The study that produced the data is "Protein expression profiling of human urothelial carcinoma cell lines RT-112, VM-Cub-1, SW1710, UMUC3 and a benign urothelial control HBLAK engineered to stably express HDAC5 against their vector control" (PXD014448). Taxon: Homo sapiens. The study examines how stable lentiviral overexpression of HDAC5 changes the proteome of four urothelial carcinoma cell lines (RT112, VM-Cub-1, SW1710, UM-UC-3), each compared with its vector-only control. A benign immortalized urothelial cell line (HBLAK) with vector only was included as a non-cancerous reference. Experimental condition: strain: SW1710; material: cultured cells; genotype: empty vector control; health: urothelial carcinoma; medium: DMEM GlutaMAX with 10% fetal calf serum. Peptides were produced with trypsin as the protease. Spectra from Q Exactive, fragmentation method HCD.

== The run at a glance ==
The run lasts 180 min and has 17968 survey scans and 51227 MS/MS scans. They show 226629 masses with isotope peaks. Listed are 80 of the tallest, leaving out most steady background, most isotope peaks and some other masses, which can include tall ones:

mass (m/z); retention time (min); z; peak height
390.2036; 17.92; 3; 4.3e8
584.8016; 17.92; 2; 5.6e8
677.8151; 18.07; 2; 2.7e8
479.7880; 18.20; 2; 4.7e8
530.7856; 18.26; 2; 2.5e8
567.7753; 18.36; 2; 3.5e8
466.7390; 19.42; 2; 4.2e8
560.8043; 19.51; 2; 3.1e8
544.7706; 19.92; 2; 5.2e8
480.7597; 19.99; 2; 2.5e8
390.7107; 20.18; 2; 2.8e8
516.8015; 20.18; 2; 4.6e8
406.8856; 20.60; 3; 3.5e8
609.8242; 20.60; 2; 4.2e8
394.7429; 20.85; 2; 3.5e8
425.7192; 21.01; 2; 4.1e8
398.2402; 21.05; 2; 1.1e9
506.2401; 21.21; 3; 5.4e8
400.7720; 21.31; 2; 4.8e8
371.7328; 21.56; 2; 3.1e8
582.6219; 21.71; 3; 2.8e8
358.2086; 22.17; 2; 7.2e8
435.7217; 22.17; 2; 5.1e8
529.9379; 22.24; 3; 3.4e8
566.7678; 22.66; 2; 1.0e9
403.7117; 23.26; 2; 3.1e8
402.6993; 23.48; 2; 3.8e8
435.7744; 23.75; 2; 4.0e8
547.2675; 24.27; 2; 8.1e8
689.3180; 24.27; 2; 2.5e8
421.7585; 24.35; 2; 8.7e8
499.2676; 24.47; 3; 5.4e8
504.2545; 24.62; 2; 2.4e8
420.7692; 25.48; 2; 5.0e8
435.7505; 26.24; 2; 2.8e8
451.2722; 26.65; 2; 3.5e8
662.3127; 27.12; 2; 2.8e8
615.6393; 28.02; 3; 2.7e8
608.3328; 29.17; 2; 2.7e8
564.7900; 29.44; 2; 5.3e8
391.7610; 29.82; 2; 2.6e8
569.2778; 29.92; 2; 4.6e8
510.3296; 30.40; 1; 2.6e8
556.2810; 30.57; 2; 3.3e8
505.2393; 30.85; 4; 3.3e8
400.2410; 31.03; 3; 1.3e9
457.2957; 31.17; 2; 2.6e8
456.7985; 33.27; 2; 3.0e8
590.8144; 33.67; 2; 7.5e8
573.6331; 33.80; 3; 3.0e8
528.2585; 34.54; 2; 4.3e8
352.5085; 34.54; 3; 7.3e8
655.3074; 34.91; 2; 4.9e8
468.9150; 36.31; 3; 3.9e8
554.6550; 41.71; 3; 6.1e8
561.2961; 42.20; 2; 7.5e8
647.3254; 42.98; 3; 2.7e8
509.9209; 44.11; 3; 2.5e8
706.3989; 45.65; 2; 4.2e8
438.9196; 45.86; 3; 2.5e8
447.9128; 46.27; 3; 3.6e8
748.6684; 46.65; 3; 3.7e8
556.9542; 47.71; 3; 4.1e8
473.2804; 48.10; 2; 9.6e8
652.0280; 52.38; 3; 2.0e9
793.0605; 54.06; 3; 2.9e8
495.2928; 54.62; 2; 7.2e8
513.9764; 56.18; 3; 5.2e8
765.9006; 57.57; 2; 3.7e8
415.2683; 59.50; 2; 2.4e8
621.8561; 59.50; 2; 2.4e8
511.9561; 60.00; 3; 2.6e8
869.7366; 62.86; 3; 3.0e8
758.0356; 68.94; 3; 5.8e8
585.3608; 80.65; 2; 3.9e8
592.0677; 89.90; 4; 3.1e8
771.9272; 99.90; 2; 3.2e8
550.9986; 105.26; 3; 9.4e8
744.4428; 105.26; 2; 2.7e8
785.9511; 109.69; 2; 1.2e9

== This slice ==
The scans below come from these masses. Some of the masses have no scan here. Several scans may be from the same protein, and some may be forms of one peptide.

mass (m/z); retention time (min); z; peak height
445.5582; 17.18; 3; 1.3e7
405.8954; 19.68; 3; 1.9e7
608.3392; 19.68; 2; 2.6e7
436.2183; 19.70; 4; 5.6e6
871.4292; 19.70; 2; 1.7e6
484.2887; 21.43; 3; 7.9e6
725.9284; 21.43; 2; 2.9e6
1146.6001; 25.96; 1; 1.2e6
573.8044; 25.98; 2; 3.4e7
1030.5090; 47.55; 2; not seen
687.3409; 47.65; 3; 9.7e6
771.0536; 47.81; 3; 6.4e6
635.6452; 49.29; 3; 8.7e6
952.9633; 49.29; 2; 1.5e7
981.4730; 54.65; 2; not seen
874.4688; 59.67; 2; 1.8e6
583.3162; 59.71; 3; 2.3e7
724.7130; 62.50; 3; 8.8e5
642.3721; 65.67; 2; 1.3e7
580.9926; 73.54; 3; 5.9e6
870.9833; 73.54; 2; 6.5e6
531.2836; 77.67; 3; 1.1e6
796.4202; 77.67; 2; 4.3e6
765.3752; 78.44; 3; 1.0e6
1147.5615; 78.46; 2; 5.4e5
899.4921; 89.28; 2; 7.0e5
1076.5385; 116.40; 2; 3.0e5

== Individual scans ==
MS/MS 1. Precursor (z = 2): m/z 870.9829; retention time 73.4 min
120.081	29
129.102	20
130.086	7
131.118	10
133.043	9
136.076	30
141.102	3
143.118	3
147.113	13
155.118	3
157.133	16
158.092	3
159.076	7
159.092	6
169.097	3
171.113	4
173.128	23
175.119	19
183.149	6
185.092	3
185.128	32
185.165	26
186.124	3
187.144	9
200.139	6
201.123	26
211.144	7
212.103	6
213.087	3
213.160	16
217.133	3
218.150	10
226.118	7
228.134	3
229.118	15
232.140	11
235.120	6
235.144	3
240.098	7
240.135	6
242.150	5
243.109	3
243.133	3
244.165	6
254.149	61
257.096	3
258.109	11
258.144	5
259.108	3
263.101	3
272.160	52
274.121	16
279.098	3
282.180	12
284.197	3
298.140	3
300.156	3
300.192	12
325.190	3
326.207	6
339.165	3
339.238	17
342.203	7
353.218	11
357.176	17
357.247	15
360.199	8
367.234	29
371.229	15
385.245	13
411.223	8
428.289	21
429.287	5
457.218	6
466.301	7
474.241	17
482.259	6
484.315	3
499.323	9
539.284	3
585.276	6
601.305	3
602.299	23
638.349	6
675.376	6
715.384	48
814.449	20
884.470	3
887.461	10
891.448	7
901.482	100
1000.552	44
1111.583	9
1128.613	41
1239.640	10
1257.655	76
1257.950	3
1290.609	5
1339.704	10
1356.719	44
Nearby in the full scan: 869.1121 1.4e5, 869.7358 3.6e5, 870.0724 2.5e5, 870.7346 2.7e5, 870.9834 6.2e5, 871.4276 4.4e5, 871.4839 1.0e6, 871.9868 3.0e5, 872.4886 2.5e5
Annotated peaks:
m/z 175.12: y1 +R
m/z 232.14: y2 +G
m/z 360.20: y3 +Q
m/z 474.24: y4 +N
m/z 602.30: y5 +Q
m/z 715.38: y6 +L
m/z 814.45: y7 +V
m/z 901.48: y8 +S
m/z 1000.55: y9 +V
m/z 1128.61: y10 +Q
m/z 1257.66: y11 +E
m/z 1356.72: y12 +V
m/z 185.13: b2 +LA
m/z 272.16: b3 +S
m/z 385.25: b4 +I
m/z 484.32: b5 +V
m/z 158.09: y1-NH3
m/z 457.22: y4-NH3
m/z 585.28: y5-NH3
m/z 1111.58: y10-NH3
m/z 1239.64: y11-H2O
m/z 1339.70: y12-NH3
m/z 254.15: b3-H2O
m/z 367.23: b4-H2O
m/z 466.30: b5-H2O
m/z 157.13: a2
m/z 244.17: a3
m/z 357.25: a4
m/z 159.08: internal-AS
m/z 173.13: internal-SI-CO
m/z 185.17: internal-IV-CO
m/z 200.14: internal-QV-CO
m/z 201.12: internal-SI
m/z 213.16: internal-IV
m/z 228.13: internal-QV
m/z 229.12: internal-VE
m/z 240.10: internal-EQ-H2O
m/z 242.15: internal-LQ
m/z 243.11: internal-QN
m/z 258.11: internal-EQ
m/z 282.18: internal-SIV-H2O
m/z 300.19: internal-SIV
m/z 339.17: internal-VEQ-H2O
m/z 342.20: internal-IVE
m/z 357.18: internal-VEQ
m/z 371.23: internal-ASIV
First choice: LASIVEQVSVLQNQGR
Confidence: very strong

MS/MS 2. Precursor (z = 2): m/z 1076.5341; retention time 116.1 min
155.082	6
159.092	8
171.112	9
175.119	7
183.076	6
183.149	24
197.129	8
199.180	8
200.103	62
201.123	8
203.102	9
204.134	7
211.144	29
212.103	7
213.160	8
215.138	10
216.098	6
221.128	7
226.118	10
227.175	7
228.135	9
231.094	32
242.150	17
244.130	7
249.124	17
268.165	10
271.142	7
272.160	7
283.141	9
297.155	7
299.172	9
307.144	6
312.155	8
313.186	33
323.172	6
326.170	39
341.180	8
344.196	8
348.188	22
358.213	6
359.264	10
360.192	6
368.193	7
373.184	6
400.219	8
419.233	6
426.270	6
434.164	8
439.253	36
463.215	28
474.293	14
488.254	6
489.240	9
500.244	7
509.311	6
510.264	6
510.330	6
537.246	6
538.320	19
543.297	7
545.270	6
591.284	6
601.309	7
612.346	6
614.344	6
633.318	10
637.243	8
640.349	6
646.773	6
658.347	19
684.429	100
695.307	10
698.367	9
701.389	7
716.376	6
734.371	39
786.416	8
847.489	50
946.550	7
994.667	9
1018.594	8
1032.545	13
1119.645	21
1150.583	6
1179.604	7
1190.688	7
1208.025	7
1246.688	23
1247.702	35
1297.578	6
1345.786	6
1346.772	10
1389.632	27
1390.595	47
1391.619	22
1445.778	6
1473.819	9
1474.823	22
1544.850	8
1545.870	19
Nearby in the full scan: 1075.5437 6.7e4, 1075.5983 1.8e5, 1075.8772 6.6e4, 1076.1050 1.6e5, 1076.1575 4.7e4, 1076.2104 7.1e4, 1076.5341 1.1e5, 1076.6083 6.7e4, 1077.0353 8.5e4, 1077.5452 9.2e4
Annotated peaks:
m/z 204.13: y2 +GK
m/z 348.19: y4 +GS
m/z 463.22: y5 +N[Deamidated]
m/z 633.32: y7 +GL
m/z 734.37: y8 +T
m/z 1032.55: y11 +NAI
m/z 1179.60: y12 +F
m/z 231.09: b2 +TE
m/z 312.16: b3-H2O
m/z 203.10: a2
First choice: TEVNGFDPLFNAITGLN[Deamidated]GSGK
Confidence: moderate

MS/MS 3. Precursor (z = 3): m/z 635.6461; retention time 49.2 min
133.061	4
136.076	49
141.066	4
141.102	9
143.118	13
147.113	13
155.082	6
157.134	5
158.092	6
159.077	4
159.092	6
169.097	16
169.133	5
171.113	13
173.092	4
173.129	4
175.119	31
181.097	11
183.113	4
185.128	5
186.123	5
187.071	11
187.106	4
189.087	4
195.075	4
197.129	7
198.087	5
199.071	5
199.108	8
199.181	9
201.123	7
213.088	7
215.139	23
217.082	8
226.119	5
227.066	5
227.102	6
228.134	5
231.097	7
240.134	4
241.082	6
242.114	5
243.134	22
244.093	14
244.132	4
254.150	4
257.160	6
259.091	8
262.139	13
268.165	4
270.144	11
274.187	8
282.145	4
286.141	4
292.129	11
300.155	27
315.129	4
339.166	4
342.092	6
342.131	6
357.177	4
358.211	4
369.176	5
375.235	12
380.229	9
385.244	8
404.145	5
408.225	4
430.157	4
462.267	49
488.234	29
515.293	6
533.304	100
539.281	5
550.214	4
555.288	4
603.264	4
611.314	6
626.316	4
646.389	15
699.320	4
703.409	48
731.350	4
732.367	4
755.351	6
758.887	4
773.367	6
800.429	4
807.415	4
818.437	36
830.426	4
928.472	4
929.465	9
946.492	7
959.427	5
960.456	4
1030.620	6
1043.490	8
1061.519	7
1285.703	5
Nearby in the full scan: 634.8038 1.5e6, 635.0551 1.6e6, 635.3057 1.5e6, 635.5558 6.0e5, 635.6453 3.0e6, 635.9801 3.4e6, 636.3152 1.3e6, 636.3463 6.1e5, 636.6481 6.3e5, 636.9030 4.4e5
Annotated peaks:
m/z 175.12: y1 +R
m/z 274.19: y2 +V
m/z 375.24: y3 +T
m/z 462.27: y4 +S
m/z 533.30: y5 +A
m/z 646.39: y6 +L
m/z 703.41: y7 +G
m/z 818.44: y8 +D
m/z 946.49: y9 +Q
m/z 1061.52: y10 +D
m/z 243.13: b2 +LE
m/z 300.16: b3 +G
m/z 773.37: b8
m/z 959.43: b10 +AD
m/z 158.09: y1-NH3
m/z 257.16: y2-NH3
m/z 358.21: y3-NH3
m/z 515.29: y5-H2O
m/z 800.43: y8-H2O
m/z 929.47: y9-NH3
m/z 282.15: b3-H2O
m/z 539.28: b6-H2O
m/z 626.32: b7-H2O
m/z 755.35: b8-H2O
m/z 215.14: a2
m/z 141.07: internal-AS-H2O
m/z 143.12: internal-GL-CO
m/z 157.13: internal-LA-CO
m/z 159.08: internal-AS
m/z 171.11: internal-GL
m/z 173.13: internal-TV-CO
m/z 183.11: internal-TV-H2O
m/z 185.13: internal-LA
m/z 187.07: internal-EG
m/z 189.09: internal-ST
m/z 199.07: internal-SE-H2O
m/z 201.12: internal-TV
m/z 217.08: internal-SE
m/z 228.13: internal-GLG
m/z 244.09: internal-DQ
m/z 286.14: internal-DGL
m/z 315.13: internal-ADQ
m/z 357.18: internal-EGLG
m/z 430.16: internal-ADQD
First choice: LEGLGSSEADQDGLASTVR
Confidence: very strong

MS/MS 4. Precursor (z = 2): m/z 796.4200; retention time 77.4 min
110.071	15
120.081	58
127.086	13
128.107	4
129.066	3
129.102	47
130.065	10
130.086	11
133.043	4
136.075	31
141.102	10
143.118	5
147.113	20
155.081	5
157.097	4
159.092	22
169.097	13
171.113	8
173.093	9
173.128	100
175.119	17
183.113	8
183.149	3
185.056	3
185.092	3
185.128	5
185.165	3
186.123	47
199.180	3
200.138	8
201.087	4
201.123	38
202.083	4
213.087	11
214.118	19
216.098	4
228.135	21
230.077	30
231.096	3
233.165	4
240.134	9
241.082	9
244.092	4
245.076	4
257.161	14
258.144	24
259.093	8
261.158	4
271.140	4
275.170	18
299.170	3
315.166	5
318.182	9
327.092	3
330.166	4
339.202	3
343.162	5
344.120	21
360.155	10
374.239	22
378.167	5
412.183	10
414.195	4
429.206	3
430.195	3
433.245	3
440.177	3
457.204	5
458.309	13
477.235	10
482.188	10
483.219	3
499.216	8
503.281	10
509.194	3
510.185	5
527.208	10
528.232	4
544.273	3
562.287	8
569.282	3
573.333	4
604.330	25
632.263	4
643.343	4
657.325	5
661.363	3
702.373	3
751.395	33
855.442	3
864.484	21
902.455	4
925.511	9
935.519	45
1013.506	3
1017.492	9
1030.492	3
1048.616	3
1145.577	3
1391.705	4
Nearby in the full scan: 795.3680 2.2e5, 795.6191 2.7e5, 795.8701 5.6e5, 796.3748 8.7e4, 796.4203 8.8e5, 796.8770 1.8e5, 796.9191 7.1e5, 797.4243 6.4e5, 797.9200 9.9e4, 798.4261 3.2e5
Annotated peaks:
m/z 147.11: y1 +K
m/z 275.17: y2 +Q
m/z 374.24: y3 +V
m/z 503.28: y4 +E
m/z 604.33: y5 +T
m/z 751.40: y6 +F
m/z 864.48: y7 +I
m/z 935.52: y8 +A
m/z 1048.62: y9 +I
m/z 1391.71: y12 +NDN
m/z 201.12: b2 +SI
m/z 315.17: b3 +N
m/z 430.20: b4 +D
m/z 657.33: b6 +NI
m/z 129.10: y1-H2O
m/z 130.09: y1-NH3
m/z 257.16: y2-H2O
m/z 258.14: y2-NH3
m/z 183.11: b2-H2O
m/z 412.18: b4-H2O
m/z 527.21: b5-NH3
m/z 173.13: a2
m/z 185.13: internal-IA
m/z 200.14: internal-IN-CO
m/z 202.08: internal-ND-CO
m/z 213.09: internal-TE-H2O
m/z 228.14: internal-IN
m/z 230.08: internal-ND
m/z 231.10: internal-TE
m/z 233.17: internal-IF-CO
m/z 261.16: internal-IF
m/z 299.17: internal-NIA
m/z 330.17: internal-TEV
m/z 343.16: internal-IND
m/z 344.12: internal-NDN
m/z 360.16: internal-FTE-H2O
m/z 378.17: internal-FTE
m/z 414.20: internal-DNIA
m/z 433.25: internal-AIFT
m/z 457.20: internal-INDN
m/z 477.24: internal-FTEV
m/z 120.08: immonium F
First choice: SINDNIAIFTEVQK
Confidence: very strong

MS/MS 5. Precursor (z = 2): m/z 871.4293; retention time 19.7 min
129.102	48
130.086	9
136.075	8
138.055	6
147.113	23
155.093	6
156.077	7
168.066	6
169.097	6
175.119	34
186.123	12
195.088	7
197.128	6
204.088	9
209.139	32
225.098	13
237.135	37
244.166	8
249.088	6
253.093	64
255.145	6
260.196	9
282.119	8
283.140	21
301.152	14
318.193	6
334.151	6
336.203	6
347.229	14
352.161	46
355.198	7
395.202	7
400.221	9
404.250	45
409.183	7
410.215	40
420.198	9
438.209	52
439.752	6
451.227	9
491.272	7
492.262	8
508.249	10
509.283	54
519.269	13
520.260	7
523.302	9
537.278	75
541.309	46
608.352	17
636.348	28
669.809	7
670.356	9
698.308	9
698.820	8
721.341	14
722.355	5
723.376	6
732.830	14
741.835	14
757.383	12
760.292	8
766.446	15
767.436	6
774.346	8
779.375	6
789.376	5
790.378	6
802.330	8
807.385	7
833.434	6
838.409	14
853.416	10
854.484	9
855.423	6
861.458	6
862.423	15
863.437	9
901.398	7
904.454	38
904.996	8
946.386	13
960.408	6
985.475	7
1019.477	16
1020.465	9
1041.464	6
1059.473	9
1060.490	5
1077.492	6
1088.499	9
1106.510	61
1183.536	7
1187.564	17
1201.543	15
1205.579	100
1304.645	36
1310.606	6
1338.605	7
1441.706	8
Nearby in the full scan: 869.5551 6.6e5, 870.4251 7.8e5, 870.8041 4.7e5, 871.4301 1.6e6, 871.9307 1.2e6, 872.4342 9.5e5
Annotated peaks:
m/z 147.11: y1 +K
m/z 260.20: y2 +L
m/z 347.23: y3 +S
m/z 404.25: y4 +G
m/z 541.31: y5 +H
m/z 670.36: y6 +E
m/z 757.38: y7 +S
m/z 904.45: y8 +F
m/z 1019.48: y9 +D
m/z 1106.51: y10 +S
m/z 1205.58: y11 +V
m/z 1304.65: y12 +V
m/z 1441.71: y13 +H
m/z 186.12: b2 +GK
m/z 301.15: b3 +D
m/z 438.21: b4 +H
m/z 537.28: b5 +V
m/z 636.35: b6 +V
m/z 723.38: b7 +S
m/z 838.41: b8 +D
m/z 985.48: b9 +F
m/z 1201.54: b11 +SE
m/z 1338.61: b12 +H
m/z 669.81: b12++
m/z 741.84: b14++ +GS
m/z 129.10: y1-H2O
m/z 130.09: y1-NH3
m/z 523.30: y5-H2O
m/z 1088.50: y10-H2O
m/z 1187.56: y11-H2O
m/z 169.10: b2-NH3
m/z 283.14: b3-H2O
m/z 420.20: b4-H2O
m/z 519.27: b5-H2O
m/z 1183.54: b11-H2O
m/z 732.83: b14-H2O++
m/z 789.38: b15-H2O++
m/z 410.22: a4
m/z 509.28: a5
m/z 608.35: a6
m/z 1310.61: a12
m/z 862.42: p-H2O++
m/z 195.09: internal-HG
m/z 209.14: internal-HV-CO
m/z 225.10: internal-DH-CO
m/z 237.14: internal-HV
m/z 253.09: internal-DH
m/z 282.12: internal-HGS
m/z 336.20: internal-HVV
m/z 352.16: internal-DHV
m/z 395.20: internal-HGSL
m/z 451.23: internal-DHVV
First choice: GKDHVVSDFSEHGSLK
Confidence: very strong

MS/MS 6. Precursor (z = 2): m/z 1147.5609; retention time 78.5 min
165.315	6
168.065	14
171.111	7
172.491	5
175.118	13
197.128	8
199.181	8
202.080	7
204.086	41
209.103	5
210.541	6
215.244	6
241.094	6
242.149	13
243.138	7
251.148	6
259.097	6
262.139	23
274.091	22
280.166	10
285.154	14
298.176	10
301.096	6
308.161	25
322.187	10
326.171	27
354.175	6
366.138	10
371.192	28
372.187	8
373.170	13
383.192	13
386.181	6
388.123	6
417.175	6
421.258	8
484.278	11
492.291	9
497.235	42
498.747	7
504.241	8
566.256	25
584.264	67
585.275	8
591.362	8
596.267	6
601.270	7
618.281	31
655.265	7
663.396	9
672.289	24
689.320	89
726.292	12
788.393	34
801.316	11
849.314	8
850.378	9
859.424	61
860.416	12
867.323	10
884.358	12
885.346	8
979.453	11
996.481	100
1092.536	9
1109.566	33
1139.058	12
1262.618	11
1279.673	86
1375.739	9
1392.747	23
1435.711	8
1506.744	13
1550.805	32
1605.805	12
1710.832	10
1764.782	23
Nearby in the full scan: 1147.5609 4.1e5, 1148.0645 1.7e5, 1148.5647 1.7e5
Annotated peaks:
m/z 262.14: y2 +DK
m/z 504.24: y4 +NQ
m/z 618.28: y5 +N
m/z 689.32: y6 +A
m/z 788.39: y7 +V
m/z 859.42: y8 +A
m/z 996.48: y9 +H
m/z 1109.57: y10 +I
m/z 1279.67: y12 +GL
m/z 1392.75: y13 +I
m/z 1550.81: y15 +GT
m/z 1710.83: y16 +C[Carbamidomethyl]
m/z 326.17: b3 +[Gln->pyro-Glu]-QTI
m/z 383.19: b4 +G
m/z 497.24: b5 +N
m/z 584.26: b6 +S
m/z 801.32: b8 +C[Carbamidomethyl]G
m/z 1435.71: b14
m/z 1506.74: b15 +A
m/z 1605.81: b16 +V
m/z 372.19: y3-H2O
m/z 373.17: y3-NH3
m/z 672.29: y6-NH3
m/z 979.45: y9-NH3
m/z 1092.54: y10-NH3
m/z 1375.74: y13-NH3
m/z 308.16: b3-H2O
m/z 566.26: b6-H2O
m/z 726.29: b7-H2O
m/z 884.36: b9-H2O
m/z 885.35: b9-NH3
m/z 298.18: a3
m/z 1139.06: p-NH3++
m/z 171.11: internal-IG
m/z 202.08: internal-NS
m/z 209.10: internal-HA
m/z 242.15: internal-AVA
m/z 251.15: internal-IH
m/z 285.15: internal-IGN
m/z 322.19: internal-IHA
m/z 421.26: internal-GLIH
First choice: [Gln->pyro-Glu]-QTIGNSC[Carbamidomethyl]GTIGLIHAVANNQDK
Confidence: very strong

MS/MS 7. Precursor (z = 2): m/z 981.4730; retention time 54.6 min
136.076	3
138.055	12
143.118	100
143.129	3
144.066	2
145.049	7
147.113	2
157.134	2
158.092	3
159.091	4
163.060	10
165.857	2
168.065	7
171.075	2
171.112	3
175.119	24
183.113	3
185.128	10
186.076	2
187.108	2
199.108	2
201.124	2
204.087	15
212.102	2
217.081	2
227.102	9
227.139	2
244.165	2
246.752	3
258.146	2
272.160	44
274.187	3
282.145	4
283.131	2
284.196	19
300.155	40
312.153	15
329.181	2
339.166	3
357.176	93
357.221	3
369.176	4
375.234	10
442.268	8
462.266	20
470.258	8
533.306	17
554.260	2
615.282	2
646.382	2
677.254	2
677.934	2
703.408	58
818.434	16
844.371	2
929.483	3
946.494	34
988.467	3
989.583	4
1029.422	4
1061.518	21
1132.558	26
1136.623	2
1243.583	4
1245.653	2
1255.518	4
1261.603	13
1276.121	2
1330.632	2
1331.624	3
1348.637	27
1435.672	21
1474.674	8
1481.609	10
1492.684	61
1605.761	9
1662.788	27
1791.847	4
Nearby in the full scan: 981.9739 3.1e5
Relative to scan 3, this peptide measures about 57.01 Da heavier. Recurring here: scan 3's y3, y4, y5, y6, y7, y8, y9 and y10. Moved by the same mass: scan 3's b2 to 300.16, b3 to 357.18.
Annotated peaks:
m/z 175.12: y1 +R
m/z 274.19: y2 +V
m/z 375.23: y3 +T
m/z 462.27: y4 +S
m/z 533.31: y5 +A
m/z 646.38: y6 +L
m/z 703.41: y7 +G
m/z 818.43: y8 +D
m/z 946.49: y9 +Q
m/z 1061.52: y10 +D
m/z 1132.56: y11 +A
m/z 1261.60: y12 +E
m/z 1348.64: y13 +S
m/z 1435.67: y14 +S
m/z 1492.68: y15 +G
m/z 1605.76: y16 +L
m/z 1662.79: y17 +G
m/z 1791.85: y18 +E
m/z 171.11: b1 +[Carbamidomethyl]-L
m/z 300.16: b2 +E
m/z 357.18: b3 +G
m/z 470.26: b4 +L
m/z 158.09: y1-NH3
m/z 357.22: y3-H2O
m/z 1243.58: y12-H2O
m/z 1330.63: y13-H2O
m/z 1474.67: y15-H2O
m/z 282.15: b2-H2O
m/z 339.17: b3-H2O
m/z 143.12: a1
m/z 272.16: a2
m/z 329.18: a3
m/z 442.27: a4
m/z 157.13: internal-LA-CO
m/z 183.11: internal-TV-H2O
m/z 185.13: internal-LA
m/z 201.12: internal-TV
m/z 217.08: internal-SE
m/z 258.15: internal-LGS
m/z 1331.62: y13-H2O isotope
First choice: [Carbamidomethyl]-LEGLGSSEADQDGLASTVR
Confidence: moderate

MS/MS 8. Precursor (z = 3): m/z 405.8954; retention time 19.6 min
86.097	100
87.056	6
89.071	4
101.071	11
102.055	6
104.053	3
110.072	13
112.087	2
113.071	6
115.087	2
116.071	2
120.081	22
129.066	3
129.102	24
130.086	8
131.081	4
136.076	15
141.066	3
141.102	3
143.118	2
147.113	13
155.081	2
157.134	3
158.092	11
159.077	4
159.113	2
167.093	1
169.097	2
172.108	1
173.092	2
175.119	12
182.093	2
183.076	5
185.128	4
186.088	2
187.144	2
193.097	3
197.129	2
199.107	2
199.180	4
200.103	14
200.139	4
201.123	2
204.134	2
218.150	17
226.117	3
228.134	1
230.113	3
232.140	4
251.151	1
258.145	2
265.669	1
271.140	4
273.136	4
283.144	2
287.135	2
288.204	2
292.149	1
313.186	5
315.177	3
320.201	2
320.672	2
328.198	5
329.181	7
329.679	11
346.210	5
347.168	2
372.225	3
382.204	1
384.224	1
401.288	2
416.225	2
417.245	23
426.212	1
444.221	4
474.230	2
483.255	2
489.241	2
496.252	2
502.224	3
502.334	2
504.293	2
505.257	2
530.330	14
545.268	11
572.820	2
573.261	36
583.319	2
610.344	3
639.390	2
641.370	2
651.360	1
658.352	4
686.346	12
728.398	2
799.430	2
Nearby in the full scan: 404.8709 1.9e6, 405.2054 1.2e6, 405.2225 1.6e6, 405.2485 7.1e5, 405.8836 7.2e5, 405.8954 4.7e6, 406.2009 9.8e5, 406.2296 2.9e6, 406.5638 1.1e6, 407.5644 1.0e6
Annotated peaks:
m/z 147.11: y1 +K
m/z 218.15: y2 +A
m/z 346.21: y3 +Q
m/z 417.25: y4 +A
m/z 530.33: y5 +L
m/z 265.67: y5++
m/z 572.82: y10++
m/z 159.08: b2 +AS
m/z 315.18: b3 +R
m/z 158.09: b3++
m/z 444.22: b4 +E
m/z 573.26: b5 +E
m/z 287.14: b5++
m/z 686.35: b6 +I
m/z 799.43: b7 +L
m/z 129.10: y1-H2O
m/z 130.09: y1-NH3
m/z 200.14: y2-H2O
m/z 201.12: y2-NH3
m/z 328.20: y3-H2O
m/z 329.18: y3-NH3
m/z 141.07: b2-H2O
m/z 426.21: b4-H2O
m/z 131.08: a2
m/z 416.23: a4
m/z 545.27: a5
m/z 658.35: a6
m/z 157.13: internal-LA-CO
m/z 172.11: internal-AQ-CO
m/z 185.13: internal-LA
m/z 200.10: internal-AQ
m/z 271.14: internal-AQA
m/z 313.19: internal-LAQ
m/z 384.22: internal-LAQA
m/z 502.22: internal-SREE
m/z 86.10: immonium L/I
m/z 101.07: immonium Q
m/z 102.06: immonium E
m/z 112.09: immonium R-NH3
First choice: ASREEILAQAK
Confidence: very strong

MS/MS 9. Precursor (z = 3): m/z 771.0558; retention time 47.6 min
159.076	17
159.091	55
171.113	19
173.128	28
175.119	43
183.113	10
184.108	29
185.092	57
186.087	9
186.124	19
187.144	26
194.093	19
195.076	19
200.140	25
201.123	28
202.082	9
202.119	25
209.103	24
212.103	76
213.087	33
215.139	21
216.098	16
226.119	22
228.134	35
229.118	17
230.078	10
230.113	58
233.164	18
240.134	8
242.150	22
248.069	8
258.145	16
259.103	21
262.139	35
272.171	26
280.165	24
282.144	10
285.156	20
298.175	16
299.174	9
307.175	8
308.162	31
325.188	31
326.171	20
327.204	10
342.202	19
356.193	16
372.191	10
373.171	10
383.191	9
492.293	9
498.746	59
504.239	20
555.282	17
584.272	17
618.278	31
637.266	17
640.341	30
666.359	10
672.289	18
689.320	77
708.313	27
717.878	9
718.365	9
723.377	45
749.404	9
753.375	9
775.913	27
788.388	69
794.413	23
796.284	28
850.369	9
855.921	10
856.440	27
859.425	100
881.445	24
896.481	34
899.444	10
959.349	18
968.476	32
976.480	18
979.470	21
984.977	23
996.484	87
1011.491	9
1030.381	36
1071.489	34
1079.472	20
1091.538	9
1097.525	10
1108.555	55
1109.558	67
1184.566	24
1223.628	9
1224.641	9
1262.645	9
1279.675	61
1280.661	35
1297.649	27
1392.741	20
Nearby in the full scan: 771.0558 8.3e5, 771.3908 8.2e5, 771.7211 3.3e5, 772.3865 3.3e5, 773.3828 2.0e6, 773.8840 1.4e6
Against scan 6, this peptide measures about 17.04 Da heavier. Recurring here: scan 6's y5, y6, y7, y8, y9, y10, y12 and y13.
Annotated peaks:
m/z 262.14: y2 +DK
m/z 504.24: y4 +NQ
m/z 618.28: y5 +N
m/z 689.32: y6 +A
m/z 788.39: y7 +V
m/z 859.43: y8 +A
m/z 996.48: y9 +H
m/z 498.75: y9++
m/z 1109.56: y10 +I
m/z 555.28: y10++
m/z 1279.68: y12 +GL
m/z 640.34: y12++
m/z 1392.74: y13 +I
m/z 775.91: y15++ +GT
m/z 855.92: y16++ +C[Carbamidomethyl]
m/z 899.44: y17++ +S
m/z 984.98: y19++ +GN
m/z 230.11: b2 +QT
m/z 372.19: y3-H2O
m/z 373.17: y3-NH3
m/z 672.29: y6-NH3
m/z 979.47: y9-NH3
m/z 1091.54: y10-H2O
m/z 1262.65: y12-NH3
m/z 976.48: y19-NH3++
m/z 212.10: b2-H2O
m/z 213.09: b2-NH3
m/z 325.19: b3-H2O
m/z 326.17: b3-NH3
m/z 383.19: b4-NH3
m/z 584.27: b6-NH3
m/z 1071.49: b11-H2O
m/z 1184.57: b12-H2O
m/z 1297.65: b13-H2O
m/z 753.38: b15-H2O++
m/z 202.12: a2
m/z 159.08: internal-GT
m/z 171.11: internal-IG
m/z 186.09: internal-AN
m/z 187.14: internal-TI-CO
m/z 202.08: internal-NS
m/z 209.10: internal-HA
m/z 215.14: internal-TI
m/z 242.15: internal-AVA
m/z 248.07: internal-SC[Carbamidomethyl]
m/z 259.10: internal-GNS
m/z 285.16: internal-IGN
m/z 356.19: internal-AVAN
First choice: QTIGNSC[Carbamidomethyl]GTIGLIHAVANNQDK
Confidence: very strong

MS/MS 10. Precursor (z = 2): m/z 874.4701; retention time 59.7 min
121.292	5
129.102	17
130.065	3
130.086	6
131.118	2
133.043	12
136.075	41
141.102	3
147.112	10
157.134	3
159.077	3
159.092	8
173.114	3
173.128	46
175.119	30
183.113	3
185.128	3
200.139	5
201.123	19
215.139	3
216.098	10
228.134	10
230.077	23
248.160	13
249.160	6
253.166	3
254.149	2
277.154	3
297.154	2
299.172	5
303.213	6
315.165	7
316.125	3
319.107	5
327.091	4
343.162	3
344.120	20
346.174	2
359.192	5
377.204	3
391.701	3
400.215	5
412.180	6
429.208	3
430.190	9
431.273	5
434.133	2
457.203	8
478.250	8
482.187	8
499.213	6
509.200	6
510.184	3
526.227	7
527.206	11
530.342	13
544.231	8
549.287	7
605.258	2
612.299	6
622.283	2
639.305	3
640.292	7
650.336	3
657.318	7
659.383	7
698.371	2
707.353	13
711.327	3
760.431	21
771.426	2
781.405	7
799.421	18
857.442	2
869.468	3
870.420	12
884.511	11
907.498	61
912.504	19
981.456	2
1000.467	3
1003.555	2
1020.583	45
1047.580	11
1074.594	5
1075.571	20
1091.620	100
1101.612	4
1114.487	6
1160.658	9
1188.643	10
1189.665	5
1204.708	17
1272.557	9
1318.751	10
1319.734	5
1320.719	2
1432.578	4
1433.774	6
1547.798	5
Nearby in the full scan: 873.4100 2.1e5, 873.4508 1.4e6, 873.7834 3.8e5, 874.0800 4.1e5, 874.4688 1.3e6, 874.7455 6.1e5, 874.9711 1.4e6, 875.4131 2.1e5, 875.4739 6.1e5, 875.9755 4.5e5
Relative to scan 4, the neutral mass is about 156.10 Da heavier. The peaks in common include scan 4's b2, b3, b4 and b6. Shifted by that mass: scan 4's y1 to 303.21 (y2 here), y2 to 431.27 (y3 here), y3 to 530.34 (y4 here), y4 to 659.38 (y5 here), y5 to 760.43 (y6 here).
Annotated peaks:
m/z 175.12: y1 +R
m/z 303.21: y2 +K
m/z 431.27: y3 +Q
m/z 530.34: y4 +V
m/z 659.38: y5 +E
m/z 760.43: y6 +T
m/z 907.50: y7 +F
m/z 1020.58: y8 +I
m/z 1091.62: y9 +A
m/z 1204.71: y10 +I
m/z 1318.75: y11 +N
m/z 1433.77: y12 +D
m/z 1547.80: y13 +N
m/z 201.12: b2 +SI
m/z 315.17: b3 +N
m/z 430.19: b4 +D
m/z 544.23: b5 +N
m/z 657.32: b6 +I
m/z 1003.56: y8-NH3
m/z 1074.59: y9-NH3
m/z 183.11: b2-H2O
m/z 297.15: b3-H2O
m/z 412.18: b4-H2O
m/z 526.23: b5-H2O
m/z 527.21: b5-NH3
m/z 639.31: b6-H2O
m/z 640.29: b6-NH3
m/z 711.33: b7-NH3
m/z 173.13: a2
m/z 157.13: internal-IA-CO
m/z 185.13: internal-IA
m/z 200.14: internal-IN-CO
m/z 228.13: internal-IN
m/z 230.08: internal-ND
m/z 299.17: internal-NIA
m/z 343.16: internal-IND
m/z 344.12: internal-NDN
m/z 457.20: internal-INDN
First choice: SINDNIAIFTEVQKR
Confidence: very strong

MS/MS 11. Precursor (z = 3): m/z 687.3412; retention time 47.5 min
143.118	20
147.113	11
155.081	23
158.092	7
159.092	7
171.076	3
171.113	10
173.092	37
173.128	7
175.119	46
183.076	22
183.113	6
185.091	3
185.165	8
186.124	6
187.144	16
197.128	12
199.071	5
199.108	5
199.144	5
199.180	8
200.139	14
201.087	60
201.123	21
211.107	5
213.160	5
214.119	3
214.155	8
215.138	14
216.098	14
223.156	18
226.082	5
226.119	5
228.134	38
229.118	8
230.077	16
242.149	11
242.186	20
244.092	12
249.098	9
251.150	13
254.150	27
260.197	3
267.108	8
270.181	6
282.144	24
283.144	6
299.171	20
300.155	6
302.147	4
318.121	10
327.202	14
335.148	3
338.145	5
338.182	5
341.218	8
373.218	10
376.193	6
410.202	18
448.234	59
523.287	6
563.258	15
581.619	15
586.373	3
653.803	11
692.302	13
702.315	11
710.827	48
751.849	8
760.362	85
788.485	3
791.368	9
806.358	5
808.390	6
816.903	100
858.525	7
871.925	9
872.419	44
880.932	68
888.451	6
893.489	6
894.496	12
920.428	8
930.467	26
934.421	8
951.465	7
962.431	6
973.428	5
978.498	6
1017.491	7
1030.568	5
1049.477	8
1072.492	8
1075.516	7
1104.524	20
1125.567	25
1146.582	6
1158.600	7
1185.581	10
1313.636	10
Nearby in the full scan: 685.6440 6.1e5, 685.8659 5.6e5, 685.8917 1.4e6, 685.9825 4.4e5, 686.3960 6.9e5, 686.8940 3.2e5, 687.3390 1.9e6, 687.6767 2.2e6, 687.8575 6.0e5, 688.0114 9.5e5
Annotated peaks:
m/z 175.12: y1 +R
m/z 335.15: y2 +C[Carbamidomethyl]
m/z 448.23: y3 +L
m/z 563.26: y4 +D
m/z 692.30: y5 +E
m/z 791.37: y6 +V
m/z 653.80: y10++
m/z 710.83: y11++ +N
m/z 760.36: y12++ +V
m/z 816.90: y13++ +L
m/z 880.93: y14++ +Q
m/z 930.47: y15++ +V
m/z 201.09: b2 +EA
m/z 300.16: b3 +V
m/z 158.09: y1-NH3
m/z 318.12: y2-NH3
m/z 338.15: y5-NH3++
m/z 702.32: y11-NH3++
m/z 751.85: y12-NH3++
m/z 808.39: y13-NH3++
m/z 871.93: y14-H2O++
m/z 872.42: y14-NH3++
m/z 183.08: b2-H2O
m/z 282.14: b3-H2O
m/z 410.20: b4-H2O
m/z 523.29: b5-H2O
m/z 173.09: a2
m/z 143.12: internal-AV-CO
m/z 171.11: internal-AV
m/z 185.17: internal-LV-CO
m/z 186.12: internal-VN-CO
m/z 200.14: internal-VQ-CO
m/z 201.12: internal-EV-CO
m/z 211.11: internal-EV-H2O
m/z 213.16: internal-LV
m/z 214.12: internal-VN
m/z 214.16: internal-QL-CO
m/z 216.10: internal-NT
m/z 228.13: internal-VQ
m/z 229.12: internal-EV
m/z 242.15: internal-QL
m/z 299.17: internal-AVQ
m/z 327.20: internal-LVN
m/z 341.22: internal-VQL
First choice: EAVQLVNTREEVEDLC[Carbamidomethyl]R
Confidence: very strong

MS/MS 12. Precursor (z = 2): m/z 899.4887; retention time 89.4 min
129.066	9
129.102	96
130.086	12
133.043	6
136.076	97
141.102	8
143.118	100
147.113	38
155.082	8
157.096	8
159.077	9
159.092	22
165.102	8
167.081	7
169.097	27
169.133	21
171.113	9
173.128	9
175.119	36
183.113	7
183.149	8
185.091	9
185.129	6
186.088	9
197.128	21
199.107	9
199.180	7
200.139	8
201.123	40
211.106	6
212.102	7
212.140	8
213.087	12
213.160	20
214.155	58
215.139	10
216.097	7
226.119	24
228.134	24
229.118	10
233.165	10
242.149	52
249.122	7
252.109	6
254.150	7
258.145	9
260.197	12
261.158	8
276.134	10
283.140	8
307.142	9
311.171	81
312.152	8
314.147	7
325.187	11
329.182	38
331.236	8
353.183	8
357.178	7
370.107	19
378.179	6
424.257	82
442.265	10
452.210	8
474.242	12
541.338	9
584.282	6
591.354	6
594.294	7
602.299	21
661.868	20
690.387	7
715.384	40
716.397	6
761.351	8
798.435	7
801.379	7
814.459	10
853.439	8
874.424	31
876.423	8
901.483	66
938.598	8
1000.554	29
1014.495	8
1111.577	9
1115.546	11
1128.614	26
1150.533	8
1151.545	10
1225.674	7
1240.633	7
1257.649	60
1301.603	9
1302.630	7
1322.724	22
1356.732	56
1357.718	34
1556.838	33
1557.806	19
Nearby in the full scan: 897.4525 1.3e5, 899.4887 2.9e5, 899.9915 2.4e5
Relative to scan 1, this peptide measures about 57.01 Da heavier. The peaks in common include that scan's y5, y6, y7, y8, y9, y10, y11 and y12. Moved by the same mass: scan 1's b4 to 442.27, b5 to 541.34.
Annotated peaks:
m/z 175.12: y1 +R
m/z 474.24: y4 +NQG
m/z 602.30: y5 +Q
m/z 715.38: y6 +L
m/z 814.46: y7 +V
m/z 901.48: y8 +S
m/z 1000.55: y9 +V
m/z 1128.61: y10 +Q
m/z 1257.65: y11 +E
m/z 1356.73: y12 +V
m/z 1556.84: y14 +SI
m/z 171.11: b1 +[Carbamidomethyl]-L
m/z 242.15: b2 +A
m/z 329.18: b3 +S
m/z 442.27: b4 +I
m/z 541.34: b5 +V
m/z 798.44: b7 +EQ
m/z 1111.58: y10-NH3
m/z 1240.63: y11-NH3
m/z 311.17: b3-H2O
m/z 424.26: b4-H2O
m/z 143.12: a1
m/z 214.16: a2
m/z 159.08: internal-AS
m/z 173.13: internal-SI-CO
m/z 183.11: internal-SI-H2O
m/z 186.09: internal-QG
m/z 200.14: internal-QV-CO
m/z 201.12: internal-SI
m/z 211.11: internal-VE-H2O
m/z 213.16: internal-IV
m/z 228.13: internal-QV
m/z 229.12: internal-VE
m/z 357.18: internal-VEQ
First choice: [Carbamidomethyl]-LASIVEQVSVLQNQGR
Confidence: strong

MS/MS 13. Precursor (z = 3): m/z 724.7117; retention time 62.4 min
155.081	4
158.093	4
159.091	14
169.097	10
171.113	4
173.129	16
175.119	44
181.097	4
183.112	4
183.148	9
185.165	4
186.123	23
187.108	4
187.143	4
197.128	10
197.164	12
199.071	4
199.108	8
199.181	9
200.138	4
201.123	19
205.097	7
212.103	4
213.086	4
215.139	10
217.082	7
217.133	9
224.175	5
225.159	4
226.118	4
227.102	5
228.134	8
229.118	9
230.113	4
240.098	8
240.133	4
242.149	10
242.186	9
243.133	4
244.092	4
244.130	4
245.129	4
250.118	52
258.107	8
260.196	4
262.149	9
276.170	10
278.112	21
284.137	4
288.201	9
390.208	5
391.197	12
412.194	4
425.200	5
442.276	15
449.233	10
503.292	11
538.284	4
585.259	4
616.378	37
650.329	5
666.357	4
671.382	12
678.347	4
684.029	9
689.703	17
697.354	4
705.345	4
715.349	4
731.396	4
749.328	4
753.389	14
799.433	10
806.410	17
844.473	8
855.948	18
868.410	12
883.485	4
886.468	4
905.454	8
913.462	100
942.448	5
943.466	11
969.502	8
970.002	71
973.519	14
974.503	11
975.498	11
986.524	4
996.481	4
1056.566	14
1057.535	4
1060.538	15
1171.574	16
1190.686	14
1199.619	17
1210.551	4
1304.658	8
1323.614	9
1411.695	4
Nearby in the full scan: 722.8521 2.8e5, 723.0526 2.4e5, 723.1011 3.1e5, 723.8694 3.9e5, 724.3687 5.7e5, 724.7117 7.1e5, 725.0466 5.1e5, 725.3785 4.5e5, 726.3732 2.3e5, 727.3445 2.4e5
Annotated peaks:
m/z 175.12: y1 +R
m/z 288.20: y2 +L
m/z 503.29: y4 +SQ
m/z 616.38: y5 +I
m/z 731.40: y6 +D
m/z 844.47: y7 +L
m/z 186.12: b1 +[Carbamidomethyl]-K
m/z 158.09: y1-NH3
m/z 199.11: b3-NH3++
First choice: [Carbamidomethyl]-KLDVSIEMPEELDISQLR
Confidence: weak
Other candidates: KLDVSIEM[Carbamidomethyl]PEELDISQLR [very weak]; K[Carbamidomethyl]LDVSIEMPEELDISQLR [very weak]

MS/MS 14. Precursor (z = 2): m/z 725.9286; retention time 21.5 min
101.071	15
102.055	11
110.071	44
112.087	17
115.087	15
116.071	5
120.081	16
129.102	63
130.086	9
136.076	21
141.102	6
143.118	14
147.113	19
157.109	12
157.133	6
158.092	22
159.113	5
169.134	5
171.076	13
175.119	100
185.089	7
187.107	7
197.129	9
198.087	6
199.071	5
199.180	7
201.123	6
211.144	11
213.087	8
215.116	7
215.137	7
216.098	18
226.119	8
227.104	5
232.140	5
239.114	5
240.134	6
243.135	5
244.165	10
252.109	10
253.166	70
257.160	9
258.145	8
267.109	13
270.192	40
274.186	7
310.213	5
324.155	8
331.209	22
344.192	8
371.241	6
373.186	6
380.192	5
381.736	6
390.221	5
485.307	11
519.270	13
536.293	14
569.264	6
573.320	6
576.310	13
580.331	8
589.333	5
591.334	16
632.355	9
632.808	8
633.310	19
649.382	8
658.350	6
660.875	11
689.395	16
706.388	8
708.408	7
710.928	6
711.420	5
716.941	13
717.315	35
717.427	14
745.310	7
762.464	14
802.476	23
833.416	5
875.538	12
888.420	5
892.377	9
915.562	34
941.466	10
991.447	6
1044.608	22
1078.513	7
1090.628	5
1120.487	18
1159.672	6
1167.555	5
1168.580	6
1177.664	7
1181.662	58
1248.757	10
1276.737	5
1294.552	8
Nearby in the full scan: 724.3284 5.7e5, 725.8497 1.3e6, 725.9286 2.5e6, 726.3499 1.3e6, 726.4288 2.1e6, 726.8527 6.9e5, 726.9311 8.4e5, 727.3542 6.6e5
Annotated peaks:
m/z 175.12: y1 +R
m/z 274.19: y2 +V
m/z 576.31: y5 +SQS
m/z 689.40: y6 +L
m/z 802.48: y7 +L
m/z 915.56: y8 +I
m/z 1044.61: y9 +E
m/z 1181.66: y10 +H
m/z 591.33: y10++
m/z 270.19: b2 +LR
m/z 536.29: b4 +HE
m/z 649.38: b5 +I
m/z 762.46: b6 +L
m/z 381.74: b6++
m/z 875.54: b7 +L
m/z 1090.63: b9 +SQ
m/z 1177.66: b10 +S
m/z 589.33: b10++
m/z 1276.74: b11 +V
m/z 157.11: y1-H2O
m/z 158.09: y1-NH3
m/z 257.16: y2-NH3
m/z 344.19: y3-NH3
m/z 660.88: y11-NH3++
m/z 253.17: b2-NH3
m/z 390.22: b3-NH3
m/z 519.27: b4-NH3
m/z 632.36: b5-NH3
m/z 1159.67: b10-H2O
m/z 580.33: b10-H2O++
m/z 159.11: internal-SV-CO
m/z 187.11: internal-SV
m/z 198.09: internal-SQ-H2O
m/z 201.12: internal-LS
m/z 215.14: internal-EI-CO
m/z 216.10: internal-SQ
m/z 239.11: internal-HE-CO
m/z 243.14: internal-EI
m/z 267.11: internal-HE
m/z 380.19: internal-HEI
m/z 101.07: immonium Q
m/z 102.06: immonium E
m/z 110.07: immonium H
m/z 112.09: immonium R-NH3
First choice: LRHEILLSQSVR
Confidence: very strong

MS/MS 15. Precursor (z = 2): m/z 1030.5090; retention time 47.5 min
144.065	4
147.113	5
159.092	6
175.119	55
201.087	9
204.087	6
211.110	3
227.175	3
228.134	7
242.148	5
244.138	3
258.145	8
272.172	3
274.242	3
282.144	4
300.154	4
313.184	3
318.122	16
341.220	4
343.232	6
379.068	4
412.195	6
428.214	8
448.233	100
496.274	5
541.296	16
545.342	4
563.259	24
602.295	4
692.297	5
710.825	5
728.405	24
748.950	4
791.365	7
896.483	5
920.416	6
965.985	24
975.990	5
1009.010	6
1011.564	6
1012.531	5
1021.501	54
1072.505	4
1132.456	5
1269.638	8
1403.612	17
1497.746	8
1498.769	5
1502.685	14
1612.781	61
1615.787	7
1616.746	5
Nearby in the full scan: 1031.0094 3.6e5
The same neutral mass as scan 11, in a different charge state and at about the same time. Recurring here: scan 11's b2, b3, y1, y3, y4, y5, y6 and y11++.
Annotated peaks:
m/z 175.12: y1 +R
m/z 448.23: y3 +LC[Carbamidomethyl]
m/z 563.26: y4 +D
m/z 692.30: y5 +E
m/z 791.37: y6 +V
m/z 920.42: y7 +E
m/z 710.83: y11++
m/z 965.99: y16++
m/z 201.09: b2 +EA
m/z 300.15: b3 +V
m/z 428.21: b4 +Q
m/z 541.30: b5 +L
m/z 1011.56: b9
m/z 1269.64: b11 +EE
m/z 1497.75: b13 +VE
m/z 1612.78: b14 +D
m/z 318.12: y2-NH3
m/z 1403.61: y11-NH3
m/z 1502.69: y12-NH3
m/z 1615.79: y13-NH3
m/z 282.14: b3-H2O
m/z 1021.50: p-H2O++
m/z 228.13: internal-VQ
m/z 242.15: internal-QL
m/z 341.22: internal-VQL
First choice: EAVQLVNTREEVEDLC[Carbamidomethyl]R
Confidence: very strong

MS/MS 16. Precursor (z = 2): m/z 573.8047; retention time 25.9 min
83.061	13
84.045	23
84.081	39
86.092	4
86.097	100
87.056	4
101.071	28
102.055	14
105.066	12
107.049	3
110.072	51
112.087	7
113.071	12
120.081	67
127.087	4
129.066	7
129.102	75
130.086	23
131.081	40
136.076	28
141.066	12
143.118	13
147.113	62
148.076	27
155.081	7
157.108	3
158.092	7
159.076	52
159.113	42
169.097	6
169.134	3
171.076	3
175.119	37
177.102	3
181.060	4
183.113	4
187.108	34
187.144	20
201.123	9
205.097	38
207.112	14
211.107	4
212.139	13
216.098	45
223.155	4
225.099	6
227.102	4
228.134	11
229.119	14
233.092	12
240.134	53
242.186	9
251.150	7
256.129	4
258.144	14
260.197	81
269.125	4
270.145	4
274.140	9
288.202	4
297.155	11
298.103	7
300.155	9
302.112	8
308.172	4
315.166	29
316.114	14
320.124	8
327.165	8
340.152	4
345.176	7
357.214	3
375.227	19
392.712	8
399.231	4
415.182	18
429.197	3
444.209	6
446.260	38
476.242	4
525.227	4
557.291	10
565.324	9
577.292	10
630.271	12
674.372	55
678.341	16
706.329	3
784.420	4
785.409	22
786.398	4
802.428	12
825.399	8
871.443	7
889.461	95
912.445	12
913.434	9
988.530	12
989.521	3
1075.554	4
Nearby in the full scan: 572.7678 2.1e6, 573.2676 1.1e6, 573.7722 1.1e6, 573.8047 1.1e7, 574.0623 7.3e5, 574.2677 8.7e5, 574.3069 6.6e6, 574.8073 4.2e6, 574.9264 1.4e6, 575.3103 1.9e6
Annotated peaks:
m/z 147.11: y1 +K
m/z 260.20: y2 +L
m/z 375.23: y3 +D
m/z 446.26: y4 +A
m/z 674.37: y6 +VE
m/z 802.43: y7 +Q
m/z 889.46: y8 +S
m/z 988.53: y9 +V
m/z 1075.55: y10 +S
m/z 159.08: b2 +AS
m/z 258.14: b3 +V
m/z 345.18: b4 +S
m/z 129.10: y1-H2O
m/z 130.09: y1-NH3
m/z 242.19: y2-H2O
m/z 357.21: y3-H2O
m/z 557.29: y5-H2O
m/z 784.42: y7-H2O
m/z 785.41: y7-NH3
m/z 392.71: y7-H2O++
m/z 871.44: y8-H2O
m/z 141.07: b2-H2O
m/z 240.13: b3-H2O
m/z 327.17: b4-H2O
m/z 131.08: a2
m/z 159.11: internal-SV-CO
m/z 169.10: internal-SV-H2O
m/z 187.11: internal-SV
m/z 201.12: internal-VE-CO
m/z 211.11: internal-VE-H2O
m/z 216.10: internal-SQ
m/z 228.13: internal-QV
m/z 229.12: internal-VE
m/z 256.13: internal-SVS-H2O
m/z 274.14: internal-SVS
m/z 297.16: internal-VSQ-H2O
m/z 298.10: internal-EAD-H2O
m/z 300.16: internal-VEA
m/z 315.17: internal-VSQ
m/z 316.11: internal-EAD
m/z 415.18: internal-VEAD
m/z 429.20: internal-EADL
m/z 444.21: internal-SQVE
m/z 84.05: immonium E-H2O
m/z 84.08: immonium K-NH3
m/z 86.10: immonium L/I
m/z 101.07: immonium Q
m/z 102.06: immonium E
First choice: ASVSQVEADLK
Confidence: very strong

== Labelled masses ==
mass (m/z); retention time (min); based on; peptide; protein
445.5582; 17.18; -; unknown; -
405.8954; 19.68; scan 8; ASREEILAQAK; MYH9
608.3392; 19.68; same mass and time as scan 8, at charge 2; ASREEILAQAK; MYH9
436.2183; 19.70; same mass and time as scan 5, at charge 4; GKDHVVSDFSEHGSLK; ALDH18A1
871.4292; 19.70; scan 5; GKDHVVSDFSEHGSLK; ALDH18A1
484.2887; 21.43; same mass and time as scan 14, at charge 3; LRHEILLSQSVR; ALDH18A1
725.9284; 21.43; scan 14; LRHEILLSQSVR; ALDH18A1
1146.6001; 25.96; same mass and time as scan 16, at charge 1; ASVSQVEADLK; CKAP4
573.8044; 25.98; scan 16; ASVSQVEADLK; CKAP4
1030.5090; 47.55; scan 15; EAVQLVNTREEVEDLC[Carbamidomethyl]R; ALDH18A1
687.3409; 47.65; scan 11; EAVQLVNTREEVEDLC[Carbamidomethyl]R; ALDH18A1
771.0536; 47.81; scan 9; QTIGNSC[Carbamidomethyl]GTIGLIHAVANNQDK; UCHL1
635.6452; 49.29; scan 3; LEGLGSSEADQDGLASTVR; CKAP4
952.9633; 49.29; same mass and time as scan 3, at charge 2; LEGLGSSEADQDGLASTVR; CKAP4
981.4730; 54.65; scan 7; [Carbamidomethyl]-LEGLGSSEADQDGLASTVR (uncertain); CKAP4, if the peptide is right
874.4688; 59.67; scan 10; SINDNIAIFTEVQKR; CKAP4
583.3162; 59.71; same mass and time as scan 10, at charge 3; SINDNIAIFTEVQKR; CKAP4
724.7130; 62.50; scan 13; [Carbamidomethyl]-KLDVSIEMPEELDISQLR (uncertain); USP5, if the peptide is right
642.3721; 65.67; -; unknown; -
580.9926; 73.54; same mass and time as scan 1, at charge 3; LASIVEQVSVLQNQGR; ALDH18A1
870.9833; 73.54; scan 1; LASIVEQVSVLQNQGR; ALDH18A1
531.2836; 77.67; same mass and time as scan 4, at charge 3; SINDNIAIFTEVQK; CKAP4
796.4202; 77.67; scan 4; SINDNIAIFTEVQK; CKAP4
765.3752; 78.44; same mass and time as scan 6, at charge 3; [Gln->pyro-Glu]-QTIGNSC[Carbamidomethyl]GTIGLIHAVANNQDK; UCHL1
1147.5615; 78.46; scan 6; [Gln->pyro-Glu]-QTIGNSC[Carbamidomethyl]GTIGLIHAVANNQDK; UCHL1
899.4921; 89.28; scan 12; [Carbamidomethyl]-LASIVEQVSVLQNQGR; ALDH18A1
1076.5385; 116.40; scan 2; TEVNGFDPLFNAITGLN[Deamidated]GSGK (uncertain); SMC2, if the peptide is right

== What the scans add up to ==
- Scans 1, 5, 11, 12, 14 and 15: 4 peptides of Delta-1-pyrroline-5-carboxylate synthase (ALDH18A1, P54886). These scans cover residues 95-110, 127-138, 531-547 and 766-781 of its 795 residues.
- Scans 3, 4, 10 and 16: 4 peptides of Cytoskeleton-associated protein 4 (CKAP4, Q07065). These scans cover residues 247-261, 455-473 and 541-551 of its 602 residues. Scan 7 may belong here too.